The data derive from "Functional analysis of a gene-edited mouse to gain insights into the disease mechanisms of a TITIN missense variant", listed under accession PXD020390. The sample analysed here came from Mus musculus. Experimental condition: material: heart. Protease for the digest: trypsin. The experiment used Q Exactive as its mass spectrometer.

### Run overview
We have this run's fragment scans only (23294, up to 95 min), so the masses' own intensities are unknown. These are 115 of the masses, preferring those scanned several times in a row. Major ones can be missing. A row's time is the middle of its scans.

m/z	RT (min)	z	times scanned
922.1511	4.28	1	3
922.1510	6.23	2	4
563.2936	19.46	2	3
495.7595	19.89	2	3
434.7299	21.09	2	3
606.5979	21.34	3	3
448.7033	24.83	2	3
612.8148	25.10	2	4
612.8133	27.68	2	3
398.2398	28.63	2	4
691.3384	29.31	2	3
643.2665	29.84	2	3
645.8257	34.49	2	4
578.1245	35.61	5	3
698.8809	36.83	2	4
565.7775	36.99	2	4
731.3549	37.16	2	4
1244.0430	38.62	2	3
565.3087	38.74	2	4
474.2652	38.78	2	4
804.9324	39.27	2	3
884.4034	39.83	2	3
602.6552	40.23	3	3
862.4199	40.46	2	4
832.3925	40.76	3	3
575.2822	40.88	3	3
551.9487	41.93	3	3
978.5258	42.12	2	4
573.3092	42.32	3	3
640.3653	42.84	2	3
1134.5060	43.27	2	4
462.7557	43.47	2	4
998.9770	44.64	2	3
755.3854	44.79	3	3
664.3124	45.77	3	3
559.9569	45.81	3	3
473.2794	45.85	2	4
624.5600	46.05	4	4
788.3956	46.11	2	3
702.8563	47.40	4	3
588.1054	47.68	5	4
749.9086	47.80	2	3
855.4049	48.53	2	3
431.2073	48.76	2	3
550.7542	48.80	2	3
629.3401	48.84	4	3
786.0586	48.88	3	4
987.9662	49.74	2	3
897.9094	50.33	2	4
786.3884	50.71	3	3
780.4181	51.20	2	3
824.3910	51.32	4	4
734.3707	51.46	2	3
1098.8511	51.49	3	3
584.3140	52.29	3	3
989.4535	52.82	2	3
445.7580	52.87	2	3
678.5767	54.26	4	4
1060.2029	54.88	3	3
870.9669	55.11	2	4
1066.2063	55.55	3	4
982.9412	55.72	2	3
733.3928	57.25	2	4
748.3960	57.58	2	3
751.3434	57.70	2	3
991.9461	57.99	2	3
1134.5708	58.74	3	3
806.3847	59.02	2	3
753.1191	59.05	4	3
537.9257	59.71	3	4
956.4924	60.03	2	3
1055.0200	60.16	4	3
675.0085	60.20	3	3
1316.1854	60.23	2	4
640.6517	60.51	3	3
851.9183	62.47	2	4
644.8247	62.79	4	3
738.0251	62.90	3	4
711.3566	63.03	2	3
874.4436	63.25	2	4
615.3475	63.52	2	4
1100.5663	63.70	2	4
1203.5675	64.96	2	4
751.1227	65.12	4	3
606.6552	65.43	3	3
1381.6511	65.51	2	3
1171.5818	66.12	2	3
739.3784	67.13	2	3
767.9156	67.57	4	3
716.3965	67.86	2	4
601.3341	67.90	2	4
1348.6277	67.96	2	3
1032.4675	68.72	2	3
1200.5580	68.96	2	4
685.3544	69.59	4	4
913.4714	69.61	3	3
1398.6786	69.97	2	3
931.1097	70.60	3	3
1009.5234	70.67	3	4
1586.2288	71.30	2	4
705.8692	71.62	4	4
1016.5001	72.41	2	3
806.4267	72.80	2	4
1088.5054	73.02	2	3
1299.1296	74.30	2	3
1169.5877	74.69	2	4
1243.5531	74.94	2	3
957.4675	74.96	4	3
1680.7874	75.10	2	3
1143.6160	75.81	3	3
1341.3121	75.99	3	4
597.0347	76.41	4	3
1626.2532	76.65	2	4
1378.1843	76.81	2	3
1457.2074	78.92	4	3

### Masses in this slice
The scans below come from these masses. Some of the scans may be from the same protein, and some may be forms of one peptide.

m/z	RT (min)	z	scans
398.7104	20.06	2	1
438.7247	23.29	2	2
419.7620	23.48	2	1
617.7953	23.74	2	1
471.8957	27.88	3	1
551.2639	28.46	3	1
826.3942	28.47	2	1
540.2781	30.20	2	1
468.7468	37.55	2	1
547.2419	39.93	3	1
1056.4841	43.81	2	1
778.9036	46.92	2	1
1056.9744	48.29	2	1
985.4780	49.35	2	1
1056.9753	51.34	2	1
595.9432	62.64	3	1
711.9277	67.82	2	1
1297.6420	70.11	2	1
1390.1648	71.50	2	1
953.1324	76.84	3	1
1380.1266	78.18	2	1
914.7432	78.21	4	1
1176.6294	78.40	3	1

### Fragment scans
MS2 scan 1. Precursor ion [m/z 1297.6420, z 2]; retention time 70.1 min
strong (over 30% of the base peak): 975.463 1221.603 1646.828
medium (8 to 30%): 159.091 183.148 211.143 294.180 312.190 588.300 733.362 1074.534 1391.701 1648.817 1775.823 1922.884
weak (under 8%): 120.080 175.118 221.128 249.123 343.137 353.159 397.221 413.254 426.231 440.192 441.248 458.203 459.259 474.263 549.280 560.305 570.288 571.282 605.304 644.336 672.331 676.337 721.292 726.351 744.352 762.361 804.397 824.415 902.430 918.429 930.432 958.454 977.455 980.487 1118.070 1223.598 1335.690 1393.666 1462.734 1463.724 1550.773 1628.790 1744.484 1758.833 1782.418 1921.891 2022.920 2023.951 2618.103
Possible sequences:
  SSWPLTFEPSAGIFVGNAGAMGLER, 0.99
Source protein: Collagen alpha-1(XV) chain (Col15a1, O35206)
Matched peaks: 175.12 y1, 474.26 y4, 605.30 y5, 676.34 y6, 733.36 y7, 804.40 y8, 918.43 y9, 975.46 y10, 1074.53 y11, 1221.60 y12, 1391.70 y14, 1462.73 y15, 1646.83 y17, 2023.95 y20, 458.20 b4, 571.28 b5, 672.33 b6, 1628.79 y17-H2O, 1758.83 y18-NH3, 343.14 b3-H2O, 440.19 b4-H2O, 930.43 b8-H2O, 644.34 a6, 183.15 int(PL-CO), 211.14 int(PL), 221.13 int(TF-CO), 249.12 int(TF), 294.18 int(PLT-H2O), 312.19 int(PLT), 397.22 int(WPL), 426.23 int(PSAGI), 459.26 int(PLTF), 588.30 int(PLTFE), 120.08 immonium F, 159.09 immonium W

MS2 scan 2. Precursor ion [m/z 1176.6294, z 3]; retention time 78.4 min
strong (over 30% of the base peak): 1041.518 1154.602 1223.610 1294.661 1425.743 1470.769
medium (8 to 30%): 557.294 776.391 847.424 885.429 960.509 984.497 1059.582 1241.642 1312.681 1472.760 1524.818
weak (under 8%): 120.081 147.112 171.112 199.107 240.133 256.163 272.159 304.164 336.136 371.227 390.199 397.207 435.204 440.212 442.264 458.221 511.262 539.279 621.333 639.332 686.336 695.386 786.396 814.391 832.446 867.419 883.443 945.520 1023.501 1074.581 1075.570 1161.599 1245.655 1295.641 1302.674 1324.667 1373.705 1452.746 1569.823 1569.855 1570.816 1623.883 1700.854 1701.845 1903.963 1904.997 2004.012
Possible sequences:
  TPTSAVEQAVGISAIVVGFMVPAGWVLAHLESYK, 0.65
  PTTSAVEQAVGISAIVVGFMVPAGWVLAHLESYK, 0.35
Source protein: Cytochrome c oxidase subunit 8B, mitochondrial (Cox8b, P48772), if the peptide is right
Matched peaks under the best match: 147.11 y1, 397.21 y3, 639.33 y5, 776.39 y6, 847.42 y7, 960.51 y8, 1059.58 y9, 1245.66 y10, 1302.67 y11, 1373.71 y12, 1470.77 y13, 1569.86 y14, 1700.85 y15, 2004.01 y18, 199.11 b2, 458.22 b5, 557.29 b6, 686.34 b7, 814.39 b8, 885.43 b9, 984.50 b10, 1041.52 b11, 1154.60 b12, 1241.64 b13, 1312.68 b14, 1425.74 b15, 1524.82 b16, 1623.88 b17, 1452.75 y13-H2O, 440.21 b5-H2O, 539.28 b6-H2O, 867.42 b9-H2O, 1023.50 b11-H2O, 1223.61 b13-H2O, 1294.66 b14-H2O, 1295.64 b14-NH3, 171.11 a2, 272.16 a3, 786.40 a8, 256.16 int(VVG), 304.16 int(VGF), 336.14 int(GFM), 371.23 int(SAIV), 435.20 int(VGFM), 511.26 int(PAGWV), 120.08 immonium F, 1701.85 y15+i

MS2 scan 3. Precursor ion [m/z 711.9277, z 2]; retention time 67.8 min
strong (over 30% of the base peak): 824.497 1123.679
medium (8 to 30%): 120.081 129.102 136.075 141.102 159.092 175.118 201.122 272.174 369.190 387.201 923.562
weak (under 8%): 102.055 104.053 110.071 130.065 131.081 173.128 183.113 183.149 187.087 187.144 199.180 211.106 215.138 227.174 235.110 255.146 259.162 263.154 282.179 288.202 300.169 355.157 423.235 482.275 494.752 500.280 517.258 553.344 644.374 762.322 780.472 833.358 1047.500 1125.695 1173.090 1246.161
Possible sequences:
  LWSLVPALLGTPR, 0.99
Source protein: Transmembrane protein 143 (Tmem143, Q8VD26)
Matched peaks: 175.12 y1, 272.17 y2, 824.50 y8, 923.56 y9, 1123.68 y11, 300.17 b2, 387.20 b3, 500.28 b4, 255.15 y2-NH3, 553.34 y11-H2O^2, 369.19 b3-H2O, 482.28 b4-H2O, 173.13 int(SL-CO), 183.11 int(SL-H2O), 199.18 int(LL-CO), 201.12 int(SL), 227.17 int(LL), 282.18 int(PAL), 159.09 immonium W

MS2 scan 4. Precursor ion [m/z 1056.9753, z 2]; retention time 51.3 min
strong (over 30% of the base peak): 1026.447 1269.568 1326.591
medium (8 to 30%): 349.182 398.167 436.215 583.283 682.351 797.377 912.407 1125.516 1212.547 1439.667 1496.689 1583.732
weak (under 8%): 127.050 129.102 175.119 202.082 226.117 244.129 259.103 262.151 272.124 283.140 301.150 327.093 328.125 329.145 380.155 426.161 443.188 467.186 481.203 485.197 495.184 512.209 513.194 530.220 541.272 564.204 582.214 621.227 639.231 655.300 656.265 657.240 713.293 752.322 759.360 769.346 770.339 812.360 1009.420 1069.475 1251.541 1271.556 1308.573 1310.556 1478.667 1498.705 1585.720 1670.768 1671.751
Possible sequences:
  N[+0.9840]GVGNSSGLGGSVNDDVFSSSR, 0.90
Source protein: Desmoplakin (Dsp, E9Q557)
Matched peaks: 175.12 y1, 262.15 y2, 349.18 y3, 436.22 y4, 583.28 y5, 682.35 y6, 797.38 y7, 912.41 y8, 1026.45 y9, 1125.52 y10, 1212.55 y11, 1269.57 y12, 1326.59 y13, 1439.67 y14, 1496.69 y15, 1583.73 y16, 1670.77 y17, 272.12 b3, 329.15 b4, 443.19 b5, 530.22 b6, 1009.42 y9-NH3, 1308.57 y13-H2O, 426.16 b5-NH3, 512.21 b6-H2O, 513.19 b6-NH3, 656.27 b8-H2O, 657.24 b8-NH3, 769.35 b9-H2O, 244.13 a3, 301.15 a4, 202.08 int(NS), 259.10 int(GNS)

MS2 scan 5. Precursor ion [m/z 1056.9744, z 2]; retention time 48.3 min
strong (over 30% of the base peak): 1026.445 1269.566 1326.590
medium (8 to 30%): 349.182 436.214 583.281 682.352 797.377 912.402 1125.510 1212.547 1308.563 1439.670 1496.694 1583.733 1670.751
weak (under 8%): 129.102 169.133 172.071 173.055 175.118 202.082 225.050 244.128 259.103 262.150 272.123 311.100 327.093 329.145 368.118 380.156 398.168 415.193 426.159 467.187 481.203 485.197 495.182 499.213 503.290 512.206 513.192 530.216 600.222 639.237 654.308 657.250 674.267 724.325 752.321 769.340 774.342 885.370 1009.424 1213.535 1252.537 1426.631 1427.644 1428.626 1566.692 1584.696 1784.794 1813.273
The same precursor as scan 4, but 3 min earlier. Shared peaks include scan 4's y10, y11, y12, y13, y14, y15, y16 and y17.
Possible sequences:
  N[+0.9840]GVGNSSGLGGSVNDDVFSSSR, 0.90
Source protein: Desmoplakin (Dsp, E9Q557)
Matched peaks: 175.12 y1, 262.15 y2, 349.18 y3, 436.21 y4, 583.28 y5, 682.35 y6, 797.38 y7, 912.40 y8, 1026.45 y9, 1125.51 y10, 1212.55 y11, 1269.57 y12, 1326.59 y13, 1439.67 y14, 1496.69 y15, 1583.73 y16, 1670.75 y17, 1784.79 y18, 173.06 b2, 272.12 b3, 329.15 b4, 530.22 b6, 674.27 b8, 1009.42 y9-NH3, 1252.54 y12-NH3, 1566.69 y16-NH3, 426.16 b5-NH3, 512.21 b6-H2O, 513.19 b6-NH3, 600.22 b7-NH3, 657.25 b8-NH3, 769.34 b9-H2O, 244.13 a3, 172.07 int(GN), 202.08 int(NS), 259.10 int(GNS)

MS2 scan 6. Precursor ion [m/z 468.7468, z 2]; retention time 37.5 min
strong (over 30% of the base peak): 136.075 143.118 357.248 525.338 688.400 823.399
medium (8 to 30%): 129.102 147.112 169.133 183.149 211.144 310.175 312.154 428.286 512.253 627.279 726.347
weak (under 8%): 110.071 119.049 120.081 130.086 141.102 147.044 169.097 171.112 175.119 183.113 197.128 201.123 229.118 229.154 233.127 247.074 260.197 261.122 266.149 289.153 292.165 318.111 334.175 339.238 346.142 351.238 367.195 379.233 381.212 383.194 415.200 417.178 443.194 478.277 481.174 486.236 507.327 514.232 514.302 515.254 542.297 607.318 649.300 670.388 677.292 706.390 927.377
Possible sequences:
  LPVDMAYK, 0.99
Source protein: Desmoplakin (Dsp, E9Q557)
Matched peaks: 147.11 y1, 310.18 y2, 381.21 y3, 512.25 y4, 627.28 y5, 726.35 y6, 823.40 y7, 211.14 b2, 129.10 y1-H2O, 130.09 y1-NH3, 292.17 y2-H2O, 183.15 a2, 169.13 int(PV-CO), 197.13 int(PV), 247.07 int(DM), 312.15 int(PVD), 318.11 int(DMA), 346.14 int(VDM), 417.18 int(VDMA), 443.19 int(PVDM), 481.17 int(DMAY), 514.23 int(PVDMA), 677.29 int(PVDMAY), 136.08 immonium Y

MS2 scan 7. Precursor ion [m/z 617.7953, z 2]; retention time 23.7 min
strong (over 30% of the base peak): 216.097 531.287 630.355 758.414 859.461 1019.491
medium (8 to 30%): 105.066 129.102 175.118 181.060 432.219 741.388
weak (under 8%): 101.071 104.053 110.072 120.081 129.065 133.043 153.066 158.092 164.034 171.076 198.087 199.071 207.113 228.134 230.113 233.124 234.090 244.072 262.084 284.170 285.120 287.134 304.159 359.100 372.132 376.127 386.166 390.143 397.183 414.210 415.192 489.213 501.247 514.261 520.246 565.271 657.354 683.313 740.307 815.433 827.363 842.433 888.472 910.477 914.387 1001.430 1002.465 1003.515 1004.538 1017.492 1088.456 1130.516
Possible sequences:
  SQC[+57.0215]TQVVQER, 0.99
Source protein: Desmoplakin (Dsp, E9Q557)
Matched peaks: 175.12 y1, 304.16 y2, 432.22 y3, 531.29 y4, 630.36 y5, 758.41 y6, 859.46 y7, 1019.49 y8, 216.10 b2, 376.13 b3, 158.09 y1-NH3, 287.13 y2-NH3, 414.21 y3-H2O, 415.19 y3-NH3, 514.26 y4-NH3, 741.39 y6-NH3, 842.43 y7-NH3, 1002.47 y8-NH3, 501.25 y8-H2O^2, 1130.52 y9-NH3, 565.27 y9-H2O^2, 198.09 b2-H2O, 199.07 b2-NH3, 359.10 b3-NH3, 228.13 int(QV), 230.11 int(TQ), 234.09 int(C[+57.0215]T-CO), 262.08 int(C[+57.0215]T), 372.13 int(QC[+57.0215]T-H2O), 390.14 int(QC[+57.0215]T), 489.21 int(C[+57.0215]TQV), 101.07 immonium Q, 133.04 immonium C(cam)
Probable second peptide in the scan: FSSSSGYGGGSSR/2 at m/z 618.27, with 520.25 y6, 683.31 y7, 827.36 y9, 1001.43 y11, 1088.46 y12

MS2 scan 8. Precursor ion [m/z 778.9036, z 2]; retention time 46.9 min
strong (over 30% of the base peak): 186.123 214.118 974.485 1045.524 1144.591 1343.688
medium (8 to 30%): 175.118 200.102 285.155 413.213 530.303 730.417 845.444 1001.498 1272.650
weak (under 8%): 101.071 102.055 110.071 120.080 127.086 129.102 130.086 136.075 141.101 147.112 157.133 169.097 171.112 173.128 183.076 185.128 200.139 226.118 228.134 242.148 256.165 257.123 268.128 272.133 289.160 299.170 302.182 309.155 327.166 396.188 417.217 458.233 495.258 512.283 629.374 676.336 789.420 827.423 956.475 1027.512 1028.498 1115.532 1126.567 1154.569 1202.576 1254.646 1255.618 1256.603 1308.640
Possible sequences:
  NVAQVAEDTVLQNR, 0.99
Source protein: Talin-2 (Tln2, Q71LX4)
Matched peaks: 175.12 y1, 289.16 y2, 417.22 y3, 530.30 y4, 629.37 y5, 730.42 y6, 845.44 y7, 974.49 y8, 1045.52 y9, 1144.59 y10, 1272.65 y11, 1343.69 y12, 214.12 b2, 285.16 b3, 413.21 b4, 512.28 b5, 272.13 y2-NH3, 956.48 y8-H2O, 1028.50 y9-NH3, 1254.65 y11-H2O, 1255.62 y11-NH3, 268.13 b3-NH3, 396.19 b4-NH3, 495.26 b5-NH3, 186.12 a2, 171.11 int(VA), 200.10 int(AQ), 200.14 int(QV-CO), 228.13 int(QV), 242.15 int(LQ), 299.17 int(VAQ), 101.07 immonium Q, 102.06 immonium E

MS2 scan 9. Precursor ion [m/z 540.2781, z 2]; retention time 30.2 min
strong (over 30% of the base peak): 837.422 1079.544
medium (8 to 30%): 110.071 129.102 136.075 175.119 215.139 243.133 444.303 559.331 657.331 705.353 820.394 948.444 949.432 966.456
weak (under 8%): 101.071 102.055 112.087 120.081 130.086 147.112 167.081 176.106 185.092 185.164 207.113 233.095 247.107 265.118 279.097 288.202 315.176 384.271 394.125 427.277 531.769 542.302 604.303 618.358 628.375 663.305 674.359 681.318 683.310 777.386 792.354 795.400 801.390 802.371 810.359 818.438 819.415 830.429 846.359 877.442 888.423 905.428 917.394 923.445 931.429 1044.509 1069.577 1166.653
Possible sequences: no peptide assigned

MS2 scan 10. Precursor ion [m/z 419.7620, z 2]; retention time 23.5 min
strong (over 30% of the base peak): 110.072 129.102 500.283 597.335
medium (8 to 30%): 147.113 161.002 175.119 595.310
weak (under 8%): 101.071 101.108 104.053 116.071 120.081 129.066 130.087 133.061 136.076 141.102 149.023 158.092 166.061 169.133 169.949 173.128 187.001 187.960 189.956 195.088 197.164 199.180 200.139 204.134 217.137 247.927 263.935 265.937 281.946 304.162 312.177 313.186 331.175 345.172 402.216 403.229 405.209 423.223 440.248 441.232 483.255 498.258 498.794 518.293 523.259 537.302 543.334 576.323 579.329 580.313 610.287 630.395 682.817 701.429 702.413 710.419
Possible sequences:
  KLPPVER, 0.99
Source protein: Transmembrane protein 143 (Tmem143, Q8VD26)
Matched peaks: 175.12 y1, 304.16 y2, 403.23 y3, 500.28 y4, 597.34 y5, 710.42 y6, 158.09 y1-NH3, 483.26 y4-NH3, 579.33 y5-H2O, 580.31 y5-NH3, 101.11 a1, 423.22 int(PPVE)

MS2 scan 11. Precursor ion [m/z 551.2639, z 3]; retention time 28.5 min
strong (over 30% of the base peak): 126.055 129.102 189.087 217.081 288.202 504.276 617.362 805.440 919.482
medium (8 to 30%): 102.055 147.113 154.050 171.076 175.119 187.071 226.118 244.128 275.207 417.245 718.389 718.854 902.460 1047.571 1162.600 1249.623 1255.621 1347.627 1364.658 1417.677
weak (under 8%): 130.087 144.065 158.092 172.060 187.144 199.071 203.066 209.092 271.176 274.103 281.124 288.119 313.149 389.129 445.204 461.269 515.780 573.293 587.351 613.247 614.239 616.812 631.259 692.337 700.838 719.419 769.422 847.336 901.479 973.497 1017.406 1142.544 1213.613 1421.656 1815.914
Possible sequences:
  SEADSDKNSTISELR, 0.99
Source protein: Desmoplakin (Dsp, E9Q557)
Matched peaks: 175.12 y1, 288.20 y2, 417.25 y3, 504.28 y4, 617.36 y5, 805.44 y7, 919.48 y8, 1047.57 y9, 1162.60 y10, 1364.66 y12, 217.08 b2, 288.12 b3, 847.34 b8, 158.09 y1-NH3, 271.18 y2-NH3, 244.13 y4-NH3^2, 901.48 y8-H2O, 902.46 y8-NH3, 515.78 y9-NH3^2, 573.29 y10-NH3^2, 616.81 y11-NH3^2, 1347.63 y12-NH3, 1417.68 y13-H2O, 199.07 b2-H2O, 1017.41 b10-H2O, 189.09 a2, 187.07 int(AD), 203.07 int(DS), 274.10 int(ADS), 389.13 int(ADSD), 445.20 int(SDKN), 102.06 immonium E

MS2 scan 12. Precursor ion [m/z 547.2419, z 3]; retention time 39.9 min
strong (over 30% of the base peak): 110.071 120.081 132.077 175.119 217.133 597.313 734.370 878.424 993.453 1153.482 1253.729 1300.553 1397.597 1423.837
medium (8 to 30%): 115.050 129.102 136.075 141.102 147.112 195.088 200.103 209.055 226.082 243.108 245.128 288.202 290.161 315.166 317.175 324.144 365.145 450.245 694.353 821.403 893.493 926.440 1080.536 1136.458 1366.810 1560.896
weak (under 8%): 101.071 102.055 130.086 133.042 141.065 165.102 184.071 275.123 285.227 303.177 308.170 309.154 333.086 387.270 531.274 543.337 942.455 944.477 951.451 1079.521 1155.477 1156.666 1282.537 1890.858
Possible sequences:
  NQPFC[+57.0215]DGSHFFQR, 0.99
Source protein: CDGSH iron-sulfur domain-containing protein 3, mitochondrial (Cisd3, B1AR13)
Matched peaks: 175.12 y1, 303.18 y2, 450.25 y3, 597.31 y4, 734.37 y5, 821.40 y6, 878.42 y7, 993.45 y8, 1153.48 y9, 1300.55 y10, 1397.60 y11, 243.11 b2, 1136.46 y9-NH3, 1282.54 y10-H2O, 226.08 b2-NH3, 217.13 int(PF-CO), 245.13 int(PF), 333.09 int(C[+57.0215]DG), 101.07 immonium Q, 110.07 immonium H, 120.08 immonium F, 133.04 immonium C(cam)

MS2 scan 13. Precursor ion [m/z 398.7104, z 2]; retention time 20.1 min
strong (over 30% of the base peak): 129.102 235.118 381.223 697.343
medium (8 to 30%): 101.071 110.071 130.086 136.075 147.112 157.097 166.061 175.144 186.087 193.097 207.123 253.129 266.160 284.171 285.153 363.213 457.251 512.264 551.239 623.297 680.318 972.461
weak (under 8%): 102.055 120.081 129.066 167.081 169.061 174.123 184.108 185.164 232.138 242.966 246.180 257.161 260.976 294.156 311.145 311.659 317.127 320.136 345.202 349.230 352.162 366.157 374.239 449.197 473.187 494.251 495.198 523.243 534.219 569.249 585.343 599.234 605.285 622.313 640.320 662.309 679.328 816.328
Possible sequences:
  VGQMPHK, 0.99
Source protein: Transmembrane protein 143 (Tmem143, Q8VD26)
Matched peaks: 147.11 y1, 284.17 y2, 381.22 y3, 512.26 y4, 640.32 y5, 697.34 y6, 157.10 b2, 285.15 b3, 130.09 y1-NH3, 266.16 y2-H2O, 363.21 y3-H2O, 494.25 y4-H2O, 623.30 y5-NH3, 680.32 y6-NH3, 129.10 a2, 257.16 a3, 186.09 int(GQ), 207.12 int(PH-CO), 235.12 int(PH), 317.13 int(GQM), 366.16 int(MPH), 101.07 immonium Q, 110.07 immonium H

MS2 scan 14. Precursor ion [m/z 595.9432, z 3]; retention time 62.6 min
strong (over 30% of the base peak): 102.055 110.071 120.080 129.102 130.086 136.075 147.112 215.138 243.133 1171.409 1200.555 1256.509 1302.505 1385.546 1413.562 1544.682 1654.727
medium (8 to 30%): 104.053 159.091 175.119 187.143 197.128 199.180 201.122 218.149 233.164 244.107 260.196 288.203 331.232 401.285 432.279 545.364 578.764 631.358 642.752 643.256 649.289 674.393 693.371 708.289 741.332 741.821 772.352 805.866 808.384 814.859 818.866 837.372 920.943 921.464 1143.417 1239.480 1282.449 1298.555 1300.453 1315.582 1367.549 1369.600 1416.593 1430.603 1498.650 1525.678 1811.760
Possible sequences: no reliable match

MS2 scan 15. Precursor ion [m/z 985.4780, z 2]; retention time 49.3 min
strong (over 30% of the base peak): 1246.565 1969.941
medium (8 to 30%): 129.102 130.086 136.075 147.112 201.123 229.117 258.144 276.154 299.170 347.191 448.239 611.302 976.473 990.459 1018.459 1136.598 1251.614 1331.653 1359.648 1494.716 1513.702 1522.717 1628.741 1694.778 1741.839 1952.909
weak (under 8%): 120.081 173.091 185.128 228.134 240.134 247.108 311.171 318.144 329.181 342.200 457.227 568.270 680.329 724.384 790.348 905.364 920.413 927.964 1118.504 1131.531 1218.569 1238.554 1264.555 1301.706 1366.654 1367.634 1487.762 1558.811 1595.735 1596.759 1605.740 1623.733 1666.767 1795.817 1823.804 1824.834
Possible sequences:
  DLIDFDDRQQIYTAEK, 0.99
Source protein: Desmoplakin (Dsp, E9Q557)
Matched peaks: 147.11 y1, 276.15 y2, 347.19 y3, 448.24 y4, 611.30 y5, 724.38 y6, 1136.60 y9, 1251.61 y10, 1366.65 y11, 1628.74 y13, 1741.84 y14, 927.96 y15^2, 229.12 b2, 342.20 b3, 457.23 b4, 990.46 b8, 1118.50 b9, 1246.57 b10, 1359.65 b11, 680.33 b11^2, 1522.72 b12, 1694.78 b14, 129.10 y1-H2O, 130.09 y1-NH3, 258.14 y2-H2O, 329.18 y3-H2O, 1605.74 b13-H2O, 201.12 a2, 1218.57 a10, 1331.65 a11, 1494.72 a12, 976.47 p-H2O^2, 1969.94 p, 173.09 int(TA), 120.08 immonium F, 136.08 immonium Y

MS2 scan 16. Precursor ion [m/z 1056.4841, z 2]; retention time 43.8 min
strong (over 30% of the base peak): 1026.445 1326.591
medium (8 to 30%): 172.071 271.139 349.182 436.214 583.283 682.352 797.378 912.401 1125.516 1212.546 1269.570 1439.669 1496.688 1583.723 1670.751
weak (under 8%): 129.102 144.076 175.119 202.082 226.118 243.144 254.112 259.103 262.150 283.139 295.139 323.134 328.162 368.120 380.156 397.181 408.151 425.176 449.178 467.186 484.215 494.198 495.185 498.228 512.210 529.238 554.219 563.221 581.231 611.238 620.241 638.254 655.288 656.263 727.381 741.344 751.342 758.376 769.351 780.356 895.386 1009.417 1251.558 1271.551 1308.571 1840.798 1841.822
Against scan 5, this peptide measures about 0.98 Da lighter. The peaks in common include scan 5's y10, y11, y12, y13, y14, y15, y16 and y17. Shifted by that mass: scan 5's b2 to 172.07, b3 to 271.14, b4 to 328.16, b6 to 529.24.
Possible sequences:
  NGVGNSSGLGGSVNDDVFSSSR, 0.99
Source protein: Desmoplakin (Dsp, E9Q557)
Matched peaks: 175.12 y1, 262.15 y2, 349.18 y3, 436.21 y4, 583.28 y5, 682.35 y6, 797.38 y7, 912.40 y8, 1026.45 y9, 1125.52 y10, 1212.55 y11, 1269.57 y12, 1326.59 y13, 1439.67 y14, 1496.69 y15, 1583.72 y16, 1670.75 y17, 1841.82 y19, 172.07 b2, 271.14 b3, 328.16 b4, 529.24 b6, 780.36 y7-NH3, 895.39 y8-NH3, 1009.42 y9-NH3, 1251.56 y12-H2O, 1308.57 y13-H2O, 254.11 b3-NH3, 425.18 b5-NH3, 512.21 b6-NH3, 656.26 b8-NH3, 769.35 b9-NH3, 144.08 a2, 243.14 a3, 202.08 int(NS), 259.10 int(GNS)

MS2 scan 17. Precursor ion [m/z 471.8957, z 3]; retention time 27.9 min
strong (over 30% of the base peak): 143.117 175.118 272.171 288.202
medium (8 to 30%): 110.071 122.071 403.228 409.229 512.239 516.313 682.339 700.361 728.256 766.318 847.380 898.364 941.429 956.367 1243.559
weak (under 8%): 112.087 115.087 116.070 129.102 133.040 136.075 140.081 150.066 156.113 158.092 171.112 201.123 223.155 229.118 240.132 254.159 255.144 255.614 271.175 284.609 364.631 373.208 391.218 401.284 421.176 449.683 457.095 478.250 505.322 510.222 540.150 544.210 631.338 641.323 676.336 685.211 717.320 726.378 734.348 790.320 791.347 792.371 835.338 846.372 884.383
Possible sequences:
  RC[+57.0215]GNIC[+57.0215]HIDLR, 0.90
Source protein: Lysine-specific demethylase 2B (Kdm2b, Q6P1G2)
Matched peaks: 175.12 y1, 288.20 y2, 403.23 y3, 516.31 y4, 158.09 y1-NH3, 271.18 y2-NH3, 150.07 b2-H2O^2, 110.07 immonium H, 112.09 immonium R-NH3

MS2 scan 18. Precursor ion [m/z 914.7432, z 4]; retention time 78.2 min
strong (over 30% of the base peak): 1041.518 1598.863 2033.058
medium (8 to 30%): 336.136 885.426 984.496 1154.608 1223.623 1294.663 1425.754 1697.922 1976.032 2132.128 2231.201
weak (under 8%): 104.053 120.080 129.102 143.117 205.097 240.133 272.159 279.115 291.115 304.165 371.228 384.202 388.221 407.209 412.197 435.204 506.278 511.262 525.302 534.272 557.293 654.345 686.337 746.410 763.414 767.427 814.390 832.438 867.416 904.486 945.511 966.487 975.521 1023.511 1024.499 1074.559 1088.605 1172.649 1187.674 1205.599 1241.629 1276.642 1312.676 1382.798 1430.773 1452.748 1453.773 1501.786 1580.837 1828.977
Possible sequences:
  TPTSAVEQAVGISAIVVGFMVPAGWVLAHLESYKK, 0.95
Source protein: Cytochrome c oxidase subunit 8B, mitochondrial (Cox8b, P48772)
Matched peaks: 525.30 y4, 654.35 y5, 767.43 y6, 904.49 y7, 975.52 y8, 1088.61 y9, 1187.67 y10, 1430.77 y12, 1598.86 y14, 1697.92 y15, 1828.98 y16, 1976.03 y17, 2033.06 y18, 2132.13 y19, 2231.20 y20, 1172.65 y21^2, 557.29 b6, 686.34 b7, 814.39 b8, 885.43 b9, 984.50 b10, 1041.52 b11, 1154.61 b12, 1241.63 b13, 1312.68 b14, 1425.75 b15, 129.10 y1-H2O, 867.42 b9-H2O, 966.49 b10-H2O, 1023.51 b11-H2O, 1024.50 b11-NH3, 1223.62 b13-H2O, 1294.66 b14-H2O, 272.16 a3, 205.10 int(GF), 279.12 int(FM), 304.17 int(VGF), 336.14 int(GFM), 371.23 int(SAIV), 412.20 int(PAGW), 435.20 int(VGFM), 511.26 int(PAGWV), 104.05 immonium M, 120.08 immonium F

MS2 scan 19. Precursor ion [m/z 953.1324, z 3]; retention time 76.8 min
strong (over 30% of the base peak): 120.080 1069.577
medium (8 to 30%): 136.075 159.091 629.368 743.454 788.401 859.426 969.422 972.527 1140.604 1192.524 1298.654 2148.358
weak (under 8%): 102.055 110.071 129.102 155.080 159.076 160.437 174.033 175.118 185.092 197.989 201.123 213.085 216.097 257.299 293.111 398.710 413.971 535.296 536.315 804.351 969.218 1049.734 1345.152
Possible sequences:
  LPDFQDSIFEYFNTAPLAHDLTFR, 0.90
Source protein: Serine/threonine-protein kinase MRCK beta (Cdc42bpb, Q7TT50)
Matched peaks: 175.12 y1, 536.32 y4, 788.40 y6, 859.43 y7, 972.53 y8, 1069.58 y9, 535.30 y9^2, 1140.60 y10, 185.09 int(PD-CO), 201.12 int(SI), 213.09 int(PD), 216.10 int(NT), 293.11 int(EY), 102.06 immonium E, 110.07 immonium H, 120.08 immonium F, 136.08 immonium Y

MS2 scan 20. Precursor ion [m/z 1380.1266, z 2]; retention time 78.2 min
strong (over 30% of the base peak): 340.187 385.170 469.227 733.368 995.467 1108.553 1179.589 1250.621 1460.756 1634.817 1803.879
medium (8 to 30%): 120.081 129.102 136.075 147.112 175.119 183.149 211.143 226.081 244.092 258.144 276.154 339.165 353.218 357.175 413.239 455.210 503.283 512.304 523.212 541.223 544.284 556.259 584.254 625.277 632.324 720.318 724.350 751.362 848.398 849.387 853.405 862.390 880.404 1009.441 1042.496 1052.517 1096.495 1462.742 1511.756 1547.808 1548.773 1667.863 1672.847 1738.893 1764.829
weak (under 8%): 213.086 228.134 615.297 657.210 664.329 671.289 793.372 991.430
Possible sequences:
  SSSLS[+79.9663]DPLEESSPIAAIFDTENLEK, 0.45
  SSS[+79.9663]LSDPLEESSPIAAIFDTENLEK, 0.25
  SS[+79.9663]SLSDPLEESSPIAAIFDTENLEK, 0.15
  S[+79.9663]SSLSDPLEESSPIAAIFDTENLEK, 0.10
Source protein: Desmoplakin (Dsp, E9Q557)
Matched peaks under the best match: 147.11 y1, 276.15 y2, 503.28 y4, 632.32 y5, 733.37 y6, 848.40 y7, 995.47 y8, 1108.55 y9, 1179.59 y10, 1250.62 y11, 1460.76 y13, 1547.81 y14, 1634.82 y15, 657.21 b6, 129.10 y1-H2O, 258.14 y2-H2O, 615.30 y5-NH3, 244.09 b3-H2O, 357.18 b4-H2O, 183.15 int(PL-CO), 211.14 int(PL), 213.09 int(DP), 228.13 int(NL), 340.19 int(PLE), 353.22 int(PIAA), 455.21 int(DPLE), 469.23 int(PLEE), 556.26 int(PLEES), 120.08 immonium F

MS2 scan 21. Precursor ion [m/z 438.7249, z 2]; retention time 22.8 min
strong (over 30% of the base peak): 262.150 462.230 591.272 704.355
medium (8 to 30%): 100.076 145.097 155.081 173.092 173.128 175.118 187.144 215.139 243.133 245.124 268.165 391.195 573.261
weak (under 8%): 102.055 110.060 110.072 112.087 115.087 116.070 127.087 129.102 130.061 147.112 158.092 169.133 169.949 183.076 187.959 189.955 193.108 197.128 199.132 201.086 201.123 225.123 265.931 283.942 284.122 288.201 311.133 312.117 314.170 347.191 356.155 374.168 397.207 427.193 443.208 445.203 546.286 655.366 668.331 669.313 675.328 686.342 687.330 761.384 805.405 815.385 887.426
Possible sequences:
  ATLEAESR, 0.99
Source protein: Desmoplakin (Dsp, E9Q557)
Matched peaks: 175.12 y1, 262.15 y2, 391.20 y3, 462.23 y4, 591.27 y5, 704.36 y6, 805.41 y7, 173.09 b2, 158.09 y1-NH3, 245.12 y2-NH3, 374.17 y3-NH3, 445.20 y4-NH3, 573.26 y5-H2O, 686.34 y6-H2O, 687.33 y6-NH3, 155.08 b2-H2O, 268.17 b3-H2O, 397.21 b4-H2O, 145.10 a2, 183.08 int(EA-H2O), 187.14 int(TL-CO), 197.13 int(TL-H2O), 201.09 int(EA), 215.14 int(TL), 225.12 int(LE-H2O), 243.13 int(LE), 314.17 int(LEA), 102.06 immonium E, 112.09 immonium R-NH3

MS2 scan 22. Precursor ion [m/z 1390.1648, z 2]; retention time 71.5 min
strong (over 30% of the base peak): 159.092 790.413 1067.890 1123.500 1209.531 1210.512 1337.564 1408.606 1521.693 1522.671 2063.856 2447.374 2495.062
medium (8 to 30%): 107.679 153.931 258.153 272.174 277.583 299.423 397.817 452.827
Possible sequences:
  WLQSEVESWLLAQSGC[+57.0215]DVTFNGPR, 0.90
Source protein: Transmembrane protein 143 (Tmem143, Q8VD26)
Matched peaks: 272.17 y2, 790.41 y7, 1209.53 y11, 1337.56 y12, 1408.61 y13, 1521.69 y14, 159.09 immonium W

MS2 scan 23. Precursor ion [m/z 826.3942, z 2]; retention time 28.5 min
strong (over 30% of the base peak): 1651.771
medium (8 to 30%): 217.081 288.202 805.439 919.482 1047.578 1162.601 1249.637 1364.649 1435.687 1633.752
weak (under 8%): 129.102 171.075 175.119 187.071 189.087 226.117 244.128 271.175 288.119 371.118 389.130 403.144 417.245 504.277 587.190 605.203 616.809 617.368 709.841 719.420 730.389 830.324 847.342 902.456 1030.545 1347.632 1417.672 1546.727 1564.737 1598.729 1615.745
The same neutral mass as scan 11, at another charge and at about the same time. Recurring here: that scan's y1, y2, y3, y4, y7, y8, y9 and y10.
Possible sequences:
  SEADSDKNSTISELR, 0.99
Source protein: Desmoplakin (Dsp, E9Q557)
Matched peaks: 175.12 y1, 288.20 y2, 417.25 y3, 504.28 y4, 805.44 y7, 919.48 y8, 1047.58 y9, 1162.60 y10, 1249.64 y11, 1435.69 y13, 1564.74 y14, 217.08 b2, 288.12 b3, 403.14 b4, 605.20 b6, 847.34 b8, 271.18 y2-NH3, 902.46 y8-NH3, 1030.55 y9-NH3, 616.81 y11-NH3^2, 1347.63 y12-NH3, 709.84 y13-NH3^2, 1546.73 y14-H2O, 587.19 b6-H2O, 189.09 a2, 1651.77 p, 187.07 int(AD), 244.13 int(DK), 389.13 int(ADSD)

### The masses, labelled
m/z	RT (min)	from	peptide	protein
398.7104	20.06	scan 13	VGQMPHK	Tmem143
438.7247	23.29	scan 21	ATLEAESR	Dsp
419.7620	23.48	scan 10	KLPPVER	Tmem143
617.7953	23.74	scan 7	SQC[+57.0215]TQVVQER	Dsp
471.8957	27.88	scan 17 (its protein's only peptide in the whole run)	RC[+57.0215]GNIC[+57.0215]HIDLR	Kdm2b (rests on one peptide)
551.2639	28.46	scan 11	SEADSDKNSTISELR	Dsp
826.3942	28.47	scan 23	SEADSDKNSTISELR	Dsp
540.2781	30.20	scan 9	unknown	-
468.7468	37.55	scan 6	LPVDMAYK	Dsp
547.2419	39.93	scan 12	NQPFC[+57.0215]DGSHFFQR	Cisd3
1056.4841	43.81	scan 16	NGVGNSSGLGGSVNDDVFSSSR	Dsp
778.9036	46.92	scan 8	NVAQVAEDTVLQNR	Tln2
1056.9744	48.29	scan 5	N[+0.9840]GVGNSSGLGGSVNDDVFSSSR	Dsp
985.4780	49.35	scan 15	DLIDFDDRQQIYTAEK	Dsp
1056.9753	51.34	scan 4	N[+0.9840]GVGNSSGLGGSVNDDVFSSSR	Dsp
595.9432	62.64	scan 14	unknown	-
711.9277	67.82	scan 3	LWSLVPALLGTPR	Tmem143
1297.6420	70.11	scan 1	SSWPLTFEPSAGIFVGNAGAMGLER	Col15a1
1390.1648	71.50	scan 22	WLQSEVESWLLAQSGC[+57.0215]DVTFNGPR	Tmem143
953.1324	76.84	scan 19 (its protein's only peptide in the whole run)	LPDFQDSIFEYFNTAPLAHDLTFR	Cdc42bpb (rests on one peptide)
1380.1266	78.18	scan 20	SSSLS[+79.9663]DPLEESSPIAAIFDTENLEK (site uncertain)	Dsp
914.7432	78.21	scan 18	TPTSAVEQAVGISAIVVGFMVPAGWVLAHLESYKK	Cox8b
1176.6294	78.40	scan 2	TPTSAVEQAVGISAIVVGFMVPAGWVLAHLESYK (uncertain)	Cox8b, if the peptide is right

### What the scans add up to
- Scans 3, 10, 13 and 22: 4 peptides of Transmembrane protein 143 (Tmem143, Q8VD26). These scans cover residues 27-39, 205-211, 223-229 and 390-413 of its 458 residues.
- Scans 4, 5, 6, 7, 11, 15, 16, 20, 21 and 23: 7 peptides of Desmoplakin (Dsp, E9Q557). These scans cover residues 1751-1765, 1815-1824, 1853-1860, 2088-2103, 2398-2405, 2577-2598 and 2618-2642 of its 2883 residues.